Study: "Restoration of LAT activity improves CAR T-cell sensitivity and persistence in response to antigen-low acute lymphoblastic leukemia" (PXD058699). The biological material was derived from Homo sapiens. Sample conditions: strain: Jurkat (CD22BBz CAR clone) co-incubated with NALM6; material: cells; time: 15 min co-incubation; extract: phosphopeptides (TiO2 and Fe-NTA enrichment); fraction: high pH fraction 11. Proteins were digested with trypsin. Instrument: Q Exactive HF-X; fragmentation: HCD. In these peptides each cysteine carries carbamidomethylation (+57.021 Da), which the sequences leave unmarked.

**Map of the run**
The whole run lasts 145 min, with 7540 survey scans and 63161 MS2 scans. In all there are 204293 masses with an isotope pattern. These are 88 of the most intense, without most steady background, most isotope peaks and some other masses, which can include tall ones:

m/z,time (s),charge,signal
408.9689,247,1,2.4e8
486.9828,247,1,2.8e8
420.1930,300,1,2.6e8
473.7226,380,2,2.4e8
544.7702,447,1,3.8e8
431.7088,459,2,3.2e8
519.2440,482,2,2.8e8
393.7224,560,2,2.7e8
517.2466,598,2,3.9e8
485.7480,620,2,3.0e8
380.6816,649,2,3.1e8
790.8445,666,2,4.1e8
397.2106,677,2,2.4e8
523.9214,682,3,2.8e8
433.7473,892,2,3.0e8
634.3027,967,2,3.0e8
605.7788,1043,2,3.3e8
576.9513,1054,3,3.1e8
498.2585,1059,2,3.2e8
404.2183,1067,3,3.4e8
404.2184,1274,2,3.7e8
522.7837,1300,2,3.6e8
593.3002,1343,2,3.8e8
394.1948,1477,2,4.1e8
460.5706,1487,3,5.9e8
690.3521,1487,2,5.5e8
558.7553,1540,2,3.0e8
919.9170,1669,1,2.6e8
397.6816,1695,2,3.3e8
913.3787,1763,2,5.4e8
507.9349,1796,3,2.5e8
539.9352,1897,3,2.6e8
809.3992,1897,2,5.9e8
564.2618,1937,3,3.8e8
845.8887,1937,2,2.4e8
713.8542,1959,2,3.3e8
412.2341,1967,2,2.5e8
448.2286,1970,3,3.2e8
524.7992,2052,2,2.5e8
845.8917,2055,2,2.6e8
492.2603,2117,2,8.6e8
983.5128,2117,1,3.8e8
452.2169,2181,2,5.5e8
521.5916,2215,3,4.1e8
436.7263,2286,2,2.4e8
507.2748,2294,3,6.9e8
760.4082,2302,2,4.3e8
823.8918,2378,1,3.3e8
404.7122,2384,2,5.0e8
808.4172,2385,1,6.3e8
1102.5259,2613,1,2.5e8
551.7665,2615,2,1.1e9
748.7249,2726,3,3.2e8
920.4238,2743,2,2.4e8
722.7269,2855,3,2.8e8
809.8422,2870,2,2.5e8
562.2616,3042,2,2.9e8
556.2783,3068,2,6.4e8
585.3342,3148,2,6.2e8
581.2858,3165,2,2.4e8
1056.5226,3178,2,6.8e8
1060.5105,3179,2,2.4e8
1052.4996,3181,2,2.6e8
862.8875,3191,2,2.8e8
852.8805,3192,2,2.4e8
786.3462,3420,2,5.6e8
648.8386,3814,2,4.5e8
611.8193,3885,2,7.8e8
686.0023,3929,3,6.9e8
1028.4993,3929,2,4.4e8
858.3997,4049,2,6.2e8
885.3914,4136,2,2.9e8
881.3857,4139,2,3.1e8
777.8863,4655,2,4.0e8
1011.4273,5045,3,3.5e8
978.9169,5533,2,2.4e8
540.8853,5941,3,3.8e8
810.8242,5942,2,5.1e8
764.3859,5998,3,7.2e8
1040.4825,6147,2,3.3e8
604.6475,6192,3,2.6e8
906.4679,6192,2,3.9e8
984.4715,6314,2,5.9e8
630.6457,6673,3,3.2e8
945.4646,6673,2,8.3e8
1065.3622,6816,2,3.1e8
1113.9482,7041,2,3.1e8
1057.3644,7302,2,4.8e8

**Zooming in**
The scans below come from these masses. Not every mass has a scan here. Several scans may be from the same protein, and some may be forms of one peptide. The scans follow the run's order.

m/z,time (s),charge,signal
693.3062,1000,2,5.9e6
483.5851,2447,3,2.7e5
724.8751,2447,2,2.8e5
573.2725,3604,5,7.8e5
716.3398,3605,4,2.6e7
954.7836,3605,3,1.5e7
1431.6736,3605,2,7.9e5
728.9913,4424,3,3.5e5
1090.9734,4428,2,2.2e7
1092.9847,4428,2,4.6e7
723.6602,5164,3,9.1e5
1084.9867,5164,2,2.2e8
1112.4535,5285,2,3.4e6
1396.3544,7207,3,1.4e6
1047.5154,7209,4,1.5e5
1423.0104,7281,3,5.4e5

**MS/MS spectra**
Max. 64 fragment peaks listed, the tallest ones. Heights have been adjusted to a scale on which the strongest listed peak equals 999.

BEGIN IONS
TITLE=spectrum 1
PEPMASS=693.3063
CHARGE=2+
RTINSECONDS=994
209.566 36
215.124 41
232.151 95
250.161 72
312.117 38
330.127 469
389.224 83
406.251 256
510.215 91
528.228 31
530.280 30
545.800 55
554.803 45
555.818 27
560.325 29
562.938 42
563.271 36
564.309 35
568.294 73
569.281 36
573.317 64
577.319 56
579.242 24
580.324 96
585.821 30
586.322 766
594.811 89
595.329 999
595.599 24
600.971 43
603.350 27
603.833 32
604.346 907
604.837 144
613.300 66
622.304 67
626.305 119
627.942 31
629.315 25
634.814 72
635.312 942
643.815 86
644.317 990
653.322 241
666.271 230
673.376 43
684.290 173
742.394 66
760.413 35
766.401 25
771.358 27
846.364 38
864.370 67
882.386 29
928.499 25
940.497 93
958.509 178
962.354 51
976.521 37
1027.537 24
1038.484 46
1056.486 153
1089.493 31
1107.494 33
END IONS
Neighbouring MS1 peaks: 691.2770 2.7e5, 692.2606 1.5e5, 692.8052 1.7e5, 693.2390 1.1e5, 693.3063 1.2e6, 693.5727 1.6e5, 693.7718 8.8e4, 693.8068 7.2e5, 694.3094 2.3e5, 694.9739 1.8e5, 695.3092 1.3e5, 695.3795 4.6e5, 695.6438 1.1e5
Hits:
#1 R[Label:13C(6)]S[Phospho]PTSS[Phospho]PTPQR[Label:13C(6)] [95%]
From: Dynamin-1 (DNM1, Q05193)
Assignments:
232.151 b2-H3PO4
312.117 b2-H2O
330.127 b2
389.224 y3-NH3
406.251 y3
510.215 b4-H2O
528.228 b4
604.346 y5
644.317 precursor-H3PO4++
673.376 y6-H3PO4
760.413 y7-H3PO4
771.358 y6
882.386 b8-H3PO4
958.509 y9-H3PO4
962.354 b8-H2O
1056.486 y9
1107.494 b10-H3PO4

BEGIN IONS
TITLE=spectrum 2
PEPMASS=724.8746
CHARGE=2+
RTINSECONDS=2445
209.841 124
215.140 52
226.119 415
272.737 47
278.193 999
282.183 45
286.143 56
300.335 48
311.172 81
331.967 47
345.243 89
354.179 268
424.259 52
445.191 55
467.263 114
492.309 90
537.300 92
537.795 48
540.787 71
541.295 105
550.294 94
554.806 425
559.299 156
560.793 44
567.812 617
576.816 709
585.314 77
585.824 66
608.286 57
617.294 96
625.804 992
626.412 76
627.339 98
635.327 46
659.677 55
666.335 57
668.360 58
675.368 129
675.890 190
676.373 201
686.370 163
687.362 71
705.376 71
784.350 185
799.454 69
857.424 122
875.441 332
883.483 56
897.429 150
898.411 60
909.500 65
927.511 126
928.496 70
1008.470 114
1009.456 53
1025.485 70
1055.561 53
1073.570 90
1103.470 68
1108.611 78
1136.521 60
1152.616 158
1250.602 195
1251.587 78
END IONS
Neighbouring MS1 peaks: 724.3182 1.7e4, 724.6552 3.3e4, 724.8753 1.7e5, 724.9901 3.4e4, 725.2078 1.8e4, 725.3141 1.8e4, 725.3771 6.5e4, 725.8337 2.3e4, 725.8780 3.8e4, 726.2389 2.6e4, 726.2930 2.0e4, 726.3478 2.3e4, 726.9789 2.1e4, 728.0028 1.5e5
Hits:
#1 VVPQQITHTS[Phospho]PR[Label:13C(6)] [98%]
From: Histone deacetylase complex subunit SAP130 (SAP130, Q9H0E3)
Assignments:
215.140 int IT
226.119 int PQ
278.193 y2
354.179 int PQQ
424.259 b4
445.191 y3
467.263 int PQQI
576.816 y10-H3PO4++
585.314 y5-H3PO4
585.824 b11-H3PO4++
617.294 y10-NH3++
625.804 y10++
666.335 y11-H2O++
675.890 precursor-H3PO4++
686.370 y6-H3PO4
784.350 y6
799.454 y7-H3PO4
897.429 y7
927.511 y8-H3PO4
1008.470 y8-NH3
1025.485 y8
1055.561 y9-H3PO4
1073.570 b10-H3PO4
1136.521 y9-NH3
1152.616 y10-H3PO4
1250.602 y10
1251.587 b11-NH3

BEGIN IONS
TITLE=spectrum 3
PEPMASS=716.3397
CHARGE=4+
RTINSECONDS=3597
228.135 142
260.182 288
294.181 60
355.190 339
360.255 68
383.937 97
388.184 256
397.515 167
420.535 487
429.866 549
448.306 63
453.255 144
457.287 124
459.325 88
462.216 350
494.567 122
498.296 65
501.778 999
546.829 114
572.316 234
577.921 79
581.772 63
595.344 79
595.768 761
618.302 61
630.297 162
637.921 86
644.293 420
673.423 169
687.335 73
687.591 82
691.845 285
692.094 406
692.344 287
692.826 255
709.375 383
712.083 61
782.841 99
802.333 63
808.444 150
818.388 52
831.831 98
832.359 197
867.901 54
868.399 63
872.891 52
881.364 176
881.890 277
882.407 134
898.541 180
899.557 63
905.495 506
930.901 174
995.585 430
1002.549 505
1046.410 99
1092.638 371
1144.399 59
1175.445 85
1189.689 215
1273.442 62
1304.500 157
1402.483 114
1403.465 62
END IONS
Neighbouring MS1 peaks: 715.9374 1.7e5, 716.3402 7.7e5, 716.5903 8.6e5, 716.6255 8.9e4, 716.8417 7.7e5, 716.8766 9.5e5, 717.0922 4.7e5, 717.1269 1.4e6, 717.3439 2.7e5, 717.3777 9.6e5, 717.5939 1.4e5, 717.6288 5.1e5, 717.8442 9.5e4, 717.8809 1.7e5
Hits:
#1 R[Label:13C(6)]PNEDS[Phospho]DEDEEK[Label:2H(4)]GAVVPPVHDIYR[Label:13C(6)] [99%]
From: Cleavage stimulation factor subunit 3 (CSTF3, Q12996)
Assignments:
228.135 int GAV
260.182 b2
294.181 int VPP
355.190 y5++
360.255 int K[Label:2H(4)]GAV
453.255 y7++
457.287 y3
501.778 y8++
572.316 y4
618.302 b5
691.845 precursor-H3PO4++++
692.094 precursor-H3PO4++++ isotope
692.344 y5-NH3
709.375 y5
712.083 precursor-NH3++++
782.841 b14-H3PO4++
802.333 b7-H3PO4
808.444 y6
831.831 b14++
868.399 y22+++
881.364 b15++
905.495 y7
930.901 b16++
1002.549 y8
1046.410 b9-H3PO4
1144.399 b9
1175.445 b10-H3PO4
1273.442 b10
1304.500 b11-H3PO4
1402.483 b11

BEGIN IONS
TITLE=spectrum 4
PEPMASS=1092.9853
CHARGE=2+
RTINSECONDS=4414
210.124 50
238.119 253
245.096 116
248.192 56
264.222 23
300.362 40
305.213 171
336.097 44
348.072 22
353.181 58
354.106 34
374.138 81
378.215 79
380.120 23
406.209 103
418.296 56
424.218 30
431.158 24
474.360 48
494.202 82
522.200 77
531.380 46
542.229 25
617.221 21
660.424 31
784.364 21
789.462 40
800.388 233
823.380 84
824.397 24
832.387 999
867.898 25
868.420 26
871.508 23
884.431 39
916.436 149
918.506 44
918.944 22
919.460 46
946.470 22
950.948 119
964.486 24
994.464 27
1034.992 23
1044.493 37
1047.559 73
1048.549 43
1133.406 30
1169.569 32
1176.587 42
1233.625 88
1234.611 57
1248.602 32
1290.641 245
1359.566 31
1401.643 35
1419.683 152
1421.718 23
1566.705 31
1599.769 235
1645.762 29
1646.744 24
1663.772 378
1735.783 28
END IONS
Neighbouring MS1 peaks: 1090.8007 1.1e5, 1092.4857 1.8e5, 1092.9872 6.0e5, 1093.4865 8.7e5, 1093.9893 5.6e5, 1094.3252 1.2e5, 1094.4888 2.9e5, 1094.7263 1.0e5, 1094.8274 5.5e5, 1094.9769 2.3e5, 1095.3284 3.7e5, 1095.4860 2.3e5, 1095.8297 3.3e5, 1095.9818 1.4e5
Hits:
#1 VSS[Phospho]PAPM[Oxidation]EGGEEEEELLGPK[Label:2H(4)] [98%]
From: AT-rich interactive domain-containing protein 1A (ARID1A, O14497)
Assignments:
245.096 int PM[Oxidation]
248.192 y2
305.213 y3
336.097 b3-H2O
353.181 b4-H3PO4
354.106 b3
374.138 int PM[Oxidation]E
418.296 y4
424.218 b5-H3PO4
431.158 int PM[Oxidation]EG
494.202 a5
522.200 b5
531.380 y5
542.229 int PAPM[Oxidation]E
617.221 int PM[Oxidation]EGGE
660.424 y6
789.462 y7
800.388 y15-CH4SO++
823.380 y15-H2O++
832.387 y15++
867.898 y16++
884.431 y17-CH4SO++
916.436 y17++
918.506 y8
950.948 y18-H3PO4++
994.464 y19-H3PO4++
1047.559 y9
1176.587 y10
1233.625 y11
1290.641 y12
1419.683 y13
1566.705 y14
1599.769 y15-CH4SO
1645.762 y15-H2O
1646.744 y15-NH3
1663.772 y15

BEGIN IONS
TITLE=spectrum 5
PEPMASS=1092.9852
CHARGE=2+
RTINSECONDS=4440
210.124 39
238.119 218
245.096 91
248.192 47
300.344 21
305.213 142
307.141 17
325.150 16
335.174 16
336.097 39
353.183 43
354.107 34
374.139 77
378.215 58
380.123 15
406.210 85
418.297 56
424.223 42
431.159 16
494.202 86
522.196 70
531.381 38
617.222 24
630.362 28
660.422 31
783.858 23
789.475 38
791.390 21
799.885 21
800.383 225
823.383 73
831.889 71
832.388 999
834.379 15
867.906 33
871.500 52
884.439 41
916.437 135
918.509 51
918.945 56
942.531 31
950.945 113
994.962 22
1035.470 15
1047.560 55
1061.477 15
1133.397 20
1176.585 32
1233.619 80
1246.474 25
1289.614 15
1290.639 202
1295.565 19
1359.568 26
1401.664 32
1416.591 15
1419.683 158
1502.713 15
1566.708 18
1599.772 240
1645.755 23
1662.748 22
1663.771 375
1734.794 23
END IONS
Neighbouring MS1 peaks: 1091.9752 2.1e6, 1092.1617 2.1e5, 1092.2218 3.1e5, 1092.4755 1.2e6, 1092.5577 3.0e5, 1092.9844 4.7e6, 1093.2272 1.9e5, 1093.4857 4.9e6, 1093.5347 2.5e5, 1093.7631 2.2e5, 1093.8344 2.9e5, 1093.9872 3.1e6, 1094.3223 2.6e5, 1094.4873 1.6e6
The same precursor as scan 4 and at about the same time. The peaks in common include that scan's y11, y12, y13, y14, y15, y15++, y16++ and y17++.
Hits:
#1 VSS[Phospho]PAPM[Oxidation]EGGEEEEELLGPK[Label:2H(4)] [95%]
From: AT-rich interactive domain-containing protein 1A (ARID1A, O14497)
Assignments:
245.096 int PM[Oxidation]
248.192 y2
305.213 y3
336.097 b3-H2O
353.183 b4-H3PO4
354.107 b3
374.139 int PM[Oxidation]E
418.297 y4
424.223 b5-H3PO4
431.159 int PM[Oxidation]EG
494.202 a5
522.196 b5
531.381 y5
617.222 int PM[Oxidation]EGGE
660.422 y6
783.858 y14++
789.475 y7
823.383 y15-H2O++
832.388 y15++
867.906 y16++
884.439 y17-CH4SO++
916.437 y17++
918.509 y8
950.945 y18-H3PO4++
1047.560 y9
1176.585 y10
1233.619 y11
1290.639 y12
1401.664 y13-H2O
1419.683 y13
1502.713 y14-CH4SO
1566.708 y14
1599.772 y15-CH4SO
1645.755 y15-H2O
1663.771 y15
1734.794 y16

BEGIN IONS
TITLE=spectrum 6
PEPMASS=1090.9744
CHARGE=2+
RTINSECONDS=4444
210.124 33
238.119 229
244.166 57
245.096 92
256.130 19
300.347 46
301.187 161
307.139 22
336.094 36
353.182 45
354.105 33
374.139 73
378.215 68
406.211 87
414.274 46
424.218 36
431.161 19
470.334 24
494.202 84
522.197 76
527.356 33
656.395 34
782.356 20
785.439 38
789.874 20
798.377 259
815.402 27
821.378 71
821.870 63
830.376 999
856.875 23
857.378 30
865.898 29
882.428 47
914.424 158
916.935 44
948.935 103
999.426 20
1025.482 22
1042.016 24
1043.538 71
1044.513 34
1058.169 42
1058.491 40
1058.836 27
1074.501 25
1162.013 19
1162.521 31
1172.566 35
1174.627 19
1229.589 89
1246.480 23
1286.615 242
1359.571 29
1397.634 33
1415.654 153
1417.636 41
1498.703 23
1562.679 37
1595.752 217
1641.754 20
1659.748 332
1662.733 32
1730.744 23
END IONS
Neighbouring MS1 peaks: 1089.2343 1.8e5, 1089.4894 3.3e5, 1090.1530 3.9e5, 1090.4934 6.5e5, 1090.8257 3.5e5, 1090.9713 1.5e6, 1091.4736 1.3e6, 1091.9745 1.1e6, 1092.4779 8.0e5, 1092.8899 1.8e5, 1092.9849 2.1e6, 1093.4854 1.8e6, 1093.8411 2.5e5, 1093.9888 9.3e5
Compared with scan 5, this peptide measures about 4.02 Da lighter. The peaks in common include scan 5's b3 and b5. Shifted by that mass: scan 5's y2 to 244.166, y3 to 301.187, y4 to 414.274, y5 to 527.356, y6 to 656.395.
Hits:
#1 VSS[Phospho]PAPM[Oxidation]EGGEEEEELLGPK [98%]
From: AT-rich interactive domain-containing protein 1A (ARID1A, O14497)
Assignments:
244.166 y2
245.096 int PM[Oxidation]
256.130 b3-H3PO4
301.187 y3
336.094 b3-H2O
353.182 b4-H3PO4
354.105 b3
374.139 int PM[Oxidation]E
414.274 y4
424.218 b5-H3PO4
431.161 int PM[Oxidation]EG
494.202 a5
522.197 b5
527.356 y5
656.395 y6
785.439 y7
798.377 y15-CH4SO++
821.378 y15-H2O++
821.870 y15-NH3++
830.376 y15++
856.875 y16-H2O++
857.378 y16-NH3++
865.898 y16++
882.428 y17-CH4SO++
914.424 y17++
948.935 y18-H3PO4++
1043.538 y9
1172.566 y10
1229.589 y11
1286.615 y12
1397.634 y13-H2O
1415.654 y13
1498.703 y14-CH4SO
1562.679 y14
1595.752 y15-CH4SO
1641.754 y15-H2O
1659.748 y15

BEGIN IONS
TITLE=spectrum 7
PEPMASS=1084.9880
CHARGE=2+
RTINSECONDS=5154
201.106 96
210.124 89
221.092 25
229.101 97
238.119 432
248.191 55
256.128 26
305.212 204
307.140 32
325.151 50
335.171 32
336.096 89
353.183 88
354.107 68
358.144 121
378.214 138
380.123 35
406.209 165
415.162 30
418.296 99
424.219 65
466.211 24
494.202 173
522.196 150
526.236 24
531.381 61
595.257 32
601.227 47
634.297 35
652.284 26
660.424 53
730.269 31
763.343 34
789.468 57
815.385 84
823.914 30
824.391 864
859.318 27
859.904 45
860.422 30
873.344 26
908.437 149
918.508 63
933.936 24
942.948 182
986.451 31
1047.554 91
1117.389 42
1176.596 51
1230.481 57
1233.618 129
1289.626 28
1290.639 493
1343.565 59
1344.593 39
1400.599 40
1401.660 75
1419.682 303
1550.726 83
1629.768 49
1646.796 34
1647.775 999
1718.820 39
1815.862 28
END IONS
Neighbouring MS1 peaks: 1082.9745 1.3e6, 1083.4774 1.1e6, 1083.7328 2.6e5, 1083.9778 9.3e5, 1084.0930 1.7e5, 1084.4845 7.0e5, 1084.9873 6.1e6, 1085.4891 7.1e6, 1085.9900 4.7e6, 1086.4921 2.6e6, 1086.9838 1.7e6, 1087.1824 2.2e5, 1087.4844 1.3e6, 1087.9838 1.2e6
Against scan 5, this peptide measures about 15.99 Da lighter. Shared peaks include that scan's y6, y7, y8, y9, y10, y11, y12 and y13. Moved by the same mass, divided by the ion's charge: that scan's y14 to 1550.726, y15 to 1647.775, y15++ to 824.391, y16 to 1718.820, y16++ to 859.904.
Hits:
#1 VSS[Phospho]PAPMEGGEEEEELLGPK[Label:2H(4)] [98%]
From: AT-rich interactive domain-containing protein 1A (ARID1A, O14497)
Assignments:
201.106 int PM-CO
229.101 int PM
248.191 y2
256.128 b3-H3PO4
305.212 y3
336.096 b3-H2O
353.183 b4-H3PO4
354.107 b3
358.144 int PME
415.162 int PMEG
418.296 y4
424.219 b5-H3PO4
494.202 a5
522.196 b5
526.236 int PAPME
531.381 y5
601.227 int PMEGGE
660.424 y6
789.468 y7
815.385 y15-H2O++
824.391 y15++
859.904 y16++
908.437 y17++
918.508 y8
942.948 y18-H3PO4++
1047.554 y9
1176.596 y10
1233.618 y11
1290.639 y12
1401.660 y13-H2O
1419.682 y13
1550.726 y14
1629.768 y15-H2O
1647.775 y15
1718.820 y16
1815.862 y17

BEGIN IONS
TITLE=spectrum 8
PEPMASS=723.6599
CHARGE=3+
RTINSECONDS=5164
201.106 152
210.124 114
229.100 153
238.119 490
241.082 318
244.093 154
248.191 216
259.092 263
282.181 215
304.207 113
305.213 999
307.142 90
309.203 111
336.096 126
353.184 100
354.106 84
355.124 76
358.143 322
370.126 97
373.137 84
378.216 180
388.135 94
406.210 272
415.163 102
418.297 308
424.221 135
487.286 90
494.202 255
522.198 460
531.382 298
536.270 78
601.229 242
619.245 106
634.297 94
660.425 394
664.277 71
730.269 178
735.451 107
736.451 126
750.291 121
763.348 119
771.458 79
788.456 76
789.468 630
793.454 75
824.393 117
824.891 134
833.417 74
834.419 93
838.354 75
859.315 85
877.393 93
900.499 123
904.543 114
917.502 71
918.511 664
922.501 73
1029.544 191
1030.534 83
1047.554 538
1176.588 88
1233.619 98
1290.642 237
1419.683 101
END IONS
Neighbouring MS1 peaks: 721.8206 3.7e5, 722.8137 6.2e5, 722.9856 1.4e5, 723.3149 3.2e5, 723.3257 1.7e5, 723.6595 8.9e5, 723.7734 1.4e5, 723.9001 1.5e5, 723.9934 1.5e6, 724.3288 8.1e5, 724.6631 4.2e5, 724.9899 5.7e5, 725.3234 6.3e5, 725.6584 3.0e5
The same neutral mass as scan 7, in a different charge state and at about the same time. Shared peaks include scan 7's y7, y8, y9, y10, y11, y12, y13 and y15++.
Hits:
#1 VSS[Phospho]PAPMEGGEEEEELLGPK[Label:2H(4)] [85%]
#2 VS[Phospho]SPAPMEGGEEEEELLGPK[Label:2H(4)] [10%]
From: AT-rich interactive domain-containing protein 1A (ARID1A, O14497)
Assignments for the first candidate:
201.106 int PM-CO
229.100 int PM
241.082 int EE-H2O
244.093 int EGG
248.191 y2
259.092 int EE
305.213 y3
336.096 b3-H2O
353.184 b4-H3PO4
354.106 b3
358.143 int PME
370.126 int EEE-H2O
373.137 int EGGE
388.135 int EEE
415.163 int PMEG
418.297 y4
424.221 b5-H3PO4
494.202 a5
522.198 b5
531.382 y5
601.229 int PMEGGE
619.245 b6
660.425 y6
750.291 b7
771.458 y7-H2O
789.468 y7
824.393 y15++
824.891 y15++ isotope
900.499 y8-H2O
918.511 y8
1029.544 y9-H2O
1030.534 y9-NH3
1047.554 y9
1176.588 y10
1233.619 y11
1290.642 y12
1419.683 y13

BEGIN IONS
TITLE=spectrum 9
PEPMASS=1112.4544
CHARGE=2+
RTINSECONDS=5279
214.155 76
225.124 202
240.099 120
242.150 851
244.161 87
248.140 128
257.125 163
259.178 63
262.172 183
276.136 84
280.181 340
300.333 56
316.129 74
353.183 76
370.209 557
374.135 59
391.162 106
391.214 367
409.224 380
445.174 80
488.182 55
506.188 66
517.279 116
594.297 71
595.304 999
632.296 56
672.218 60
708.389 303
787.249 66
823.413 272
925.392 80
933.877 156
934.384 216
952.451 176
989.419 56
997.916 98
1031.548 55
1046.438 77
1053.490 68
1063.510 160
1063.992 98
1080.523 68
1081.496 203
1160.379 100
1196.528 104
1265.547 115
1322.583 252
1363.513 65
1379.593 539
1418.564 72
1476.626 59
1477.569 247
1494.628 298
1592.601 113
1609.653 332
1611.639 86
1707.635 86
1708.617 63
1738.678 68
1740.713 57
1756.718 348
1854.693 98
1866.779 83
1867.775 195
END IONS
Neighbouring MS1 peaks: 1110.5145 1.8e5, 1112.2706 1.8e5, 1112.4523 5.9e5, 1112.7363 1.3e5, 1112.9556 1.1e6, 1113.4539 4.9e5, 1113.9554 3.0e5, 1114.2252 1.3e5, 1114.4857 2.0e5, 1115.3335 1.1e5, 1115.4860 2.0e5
Hits:
#1 IQQFDDGGS[Phospho]DEEDIWEEK[Label:2H(4)] [99%]
From: Serine/threonine-protein phosphatase 6 regulatory subunit 3 (PPP6R3, Q5H9R7)
Assignments:
214.155 a2
225.124 b2-NH3
242.150 b2
248.140 int QF-CO
257.125 int QQ
262.172 y2-H2O
276.136 int QF
280.181 y2
316.129 int WE
353.183 b3-NH3
370.209 b3
391.162 int QFD
391.214 y3-H2O
409.224 y3
445.174 int WEE
506.188 int QFDD
517.279 b4
595.304 y4
708.389 y5
823.413 y6
952.451 y7
1081.496 y8
1196.528 y9
1265.547 y10-H3PO4
1322.583 y11-H3PO4
1379.593 y12-H3PO4
1477.569 y12
1494.628 y13-H3PO4
1592.601 y13
1609.653 y14-H3PO4
1707.635 y14
1756.718 y15-H3PO4
1854.693 y15

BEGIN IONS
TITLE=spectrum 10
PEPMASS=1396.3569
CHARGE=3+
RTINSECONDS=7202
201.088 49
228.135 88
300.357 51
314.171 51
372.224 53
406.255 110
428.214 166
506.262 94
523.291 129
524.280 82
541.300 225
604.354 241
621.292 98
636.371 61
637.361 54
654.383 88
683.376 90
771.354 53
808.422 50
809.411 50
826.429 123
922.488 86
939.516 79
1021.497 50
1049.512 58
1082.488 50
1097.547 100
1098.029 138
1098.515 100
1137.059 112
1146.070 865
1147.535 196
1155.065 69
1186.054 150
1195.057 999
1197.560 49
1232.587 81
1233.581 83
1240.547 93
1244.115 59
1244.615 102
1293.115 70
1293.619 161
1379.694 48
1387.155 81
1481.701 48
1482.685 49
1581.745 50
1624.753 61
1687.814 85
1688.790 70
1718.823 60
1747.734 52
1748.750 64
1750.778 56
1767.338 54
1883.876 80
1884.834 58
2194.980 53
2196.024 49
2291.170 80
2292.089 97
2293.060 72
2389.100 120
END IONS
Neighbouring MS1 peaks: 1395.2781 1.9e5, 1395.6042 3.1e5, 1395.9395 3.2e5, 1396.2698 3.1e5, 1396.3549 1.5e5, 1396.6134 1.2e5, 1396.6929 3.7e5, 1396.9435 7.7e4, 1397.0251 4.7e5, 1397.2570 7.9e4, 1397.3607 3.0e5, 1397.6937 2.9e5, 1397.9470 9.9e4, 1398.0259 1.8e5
Hits:
#1 EALNIIGDISTSTVSTPVPPPVDDTWLQSASSHS[Phospho]PTPQR[Label:13C(6)] [85%]
#2 another sequence or form [15%]
From: Dynamin-2 (DNM2, P50570)
Assignments:
201.088 b2
228.135 int LN
314.171 b3
406.255 y3
428.214 b4
506.262 int PPPVD
523.291 b5-H2O
524.280 b5-NH3
541.300 b5
604.354 y5
621.292 int PPPVDD
636.371 b6-H2O
637.361 b6-NH3
654.383 b6
771.354 y6
808.422 b8-H2O
809.411 b8-NH3
826.429 b8
922.488 b9-NH3
939.516 b9
1082.488 y9
1097.547 y20-H3PO4++
1146.070 y21-H3PO4++
1186.054 y21-H2O++
1195.057 y21++
1240.547 y11
1244.115 y23-H3PO4++
1244.615 y23-H3PO4++ isotope
1293.115 y23++
1293.619 y23++ isotope
1387.155 y25++
1481.701 y13
1624.753 y30++
1767.338 y33++
2194.980 y19
2389.100 y21

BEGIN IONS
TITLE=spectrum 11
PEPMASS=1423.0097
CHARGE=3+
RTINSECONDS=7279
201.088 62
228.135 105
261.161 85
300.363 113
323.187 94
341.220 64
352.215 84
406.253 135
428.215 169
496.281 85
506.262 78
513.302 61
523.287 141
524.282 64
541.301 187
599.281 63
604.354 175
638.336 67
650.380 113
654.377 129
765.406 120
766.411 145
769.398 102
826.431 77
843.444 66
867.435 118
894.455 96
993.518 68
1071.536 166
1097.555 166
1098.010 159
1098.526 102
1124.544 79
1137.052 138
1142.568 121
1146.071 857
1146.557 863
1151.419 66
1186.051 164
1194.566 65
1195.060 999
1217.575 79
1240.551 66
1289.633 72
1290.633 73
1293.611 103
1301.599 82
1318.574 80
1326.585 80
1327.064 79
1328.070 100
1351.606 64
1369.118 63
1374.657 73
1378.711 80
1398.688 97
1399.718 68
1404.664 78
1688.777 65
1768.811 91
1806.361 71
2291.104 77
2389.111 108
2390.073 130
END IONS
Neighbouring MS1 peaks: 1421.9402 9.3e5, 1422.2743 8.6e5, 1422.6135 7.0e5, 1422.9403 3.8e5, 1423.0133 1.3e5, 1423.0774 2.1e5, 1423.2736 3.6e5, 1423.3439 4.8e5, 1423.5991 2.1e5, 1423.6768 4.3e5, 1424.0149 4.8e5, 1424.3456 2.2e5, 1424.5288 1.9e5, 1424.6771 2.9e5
Hits:
#1 EALNIIGDISTSTVST[Phospho]PVPPPVDDTWLQSASSHS[Phospho]PTPQR[Label:13C(6)] [15%]
#2 EALNIIGDIS[Phospho]TSTVSTPVPPPVDDTWLQSASSHS[Phospho]PTPQR[Label:13C(6)] [10%]
#3 EALNIIGDISTSTVS[Phospho]TPVPPPVDDTWLQSASSHS[Phospho]PTPQR[Label:13C(6)] [10%]
#4 EALNIIGDISTS[Phospho]TVSTPVPPPVDDTWLQSASSHS[Phospho]PTPQR[Label:13C(6)] [5%]
#5 another sequence or form [60%]
From: Dynamin-2 (DNM2, P50570), if the peptide is right
Assignments for the first candidate:
201.088 b2
228.135 int LN
341.220 int LNI
406.253 y3
428.215 b4
506.262 int PPPVD
523.287 b5-H2O
524.282 b5-NH3
541.301 b5
604.354 y5
654.377 b6
826.431 b8
1097.555 y20-H3PO4++
1098.010 y19++
1142.568 y11-H3PO4
1146.071 y21-H3PO4++
1186.051 y21-H2O++
1195.060 y21++
1240.551 y11
1768.811 y15
2291.104 y21-H3PO4
2389.111 y21

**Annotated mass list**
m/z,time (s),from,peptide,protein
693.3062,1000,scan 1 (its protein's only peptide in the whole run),R[Label:13C(6)]S[Phospho]PTSS[Phospho]PTPQR[Label:13C(6)],DNM1 (rests on one peptide)
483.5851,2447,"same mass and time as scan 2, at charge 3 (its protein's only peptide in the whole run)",VVPQQITHTS[Phospho]PR[Label:13C(6)],SAP130 (rests on one peptide)
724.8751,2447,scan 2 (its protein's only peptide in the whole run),VVPQQITHTS[Phospho]PR[Label:13C(6)],SAP130 (rests on one peptide)
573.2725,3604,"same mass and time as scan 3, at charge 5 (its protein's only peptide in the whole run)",R[Label:13C(6)]PNEDS[Phospho]DEDEEK[Label:2H(4)]GAVVPPVHDIYR[Label:13C(6)],CSTF3 (rests on one peptide)
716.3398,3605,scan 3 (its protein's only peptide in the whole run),R[Label:13C(6)]PNEDS[Phospho]DEDEEK[Label:2H(4)]GAVVPPVHDIYR[Label:13C(6)],CSTF3 (rests on one peptide)
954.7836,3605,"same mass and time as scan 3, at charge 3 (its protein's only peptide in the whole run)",R[Label:13C(6)]PNEDS[Phospho]DEDEEK[Label:2H(4)]GAVVPPVHDIYR[Label:13C(6)],CSTF3 (rests on one peptide)
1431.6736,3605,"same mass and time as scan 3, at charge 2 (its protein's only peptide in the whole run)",R[Label:13C(6)]PNEDS[Phospho]DEDEEK[Label:2H(4)]GAVVPPVHDIYR[Label:13C(6)],CSTF3 (rests on one peptide)
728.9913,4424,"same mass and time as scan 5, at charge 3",VSS[Phospho]PAPM[Oxidation]EGGEEEEELLGPK[Label:2H(4)],ARID1A
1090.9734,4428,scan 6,VSS[Phospho]PAPM[Oxidation]EGGEEEEELLGPK,ARID1A
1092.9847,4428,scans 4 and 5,VSS[Phospho]PAPM[Oxidation]EGGEEEEELLGPK[Label:2H(4)],ARID1A
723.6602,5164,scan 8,VSS[Phospho]PAPMEGGEEEEELLGPK[Label:2H(4)] (site uncertain),ARID1A
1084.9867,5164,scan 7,VSS[Phospho]PAPMEGGEEEEELLGPK[Label:2H(4)],ARID1A
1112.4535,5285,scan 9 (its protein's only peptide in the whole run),IQQFDDGGS[Phospho]DEEDIWEEK[Label:2H(4)],PPP6R3 (rests on one peptide)
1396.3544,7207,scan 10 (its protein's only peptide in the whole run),EALNIIGDISTSTVSTPVPPPVDDTWLQSASSHS[Phospho]PTPQR[Label:13C(6)],DNM2 (rests on one peptide)
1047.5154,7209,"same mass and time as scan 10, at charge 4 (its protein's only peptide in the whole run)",EALNIIGDISTSTVSTPVPPPVDDTWLQSASSHS[Phospho]PTPQR[Label:13C(6)],DNM2 (rests on one peptide)
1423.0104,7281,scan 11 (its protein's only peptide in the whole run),EALNIIGDISTSTVST[Phospho]PVPPPVDDTWLQSASSHS[Phospho]PTPQR[Label:13C(6)] (only a guess),"DNM2, if the peptide is right (rests on one peptide)"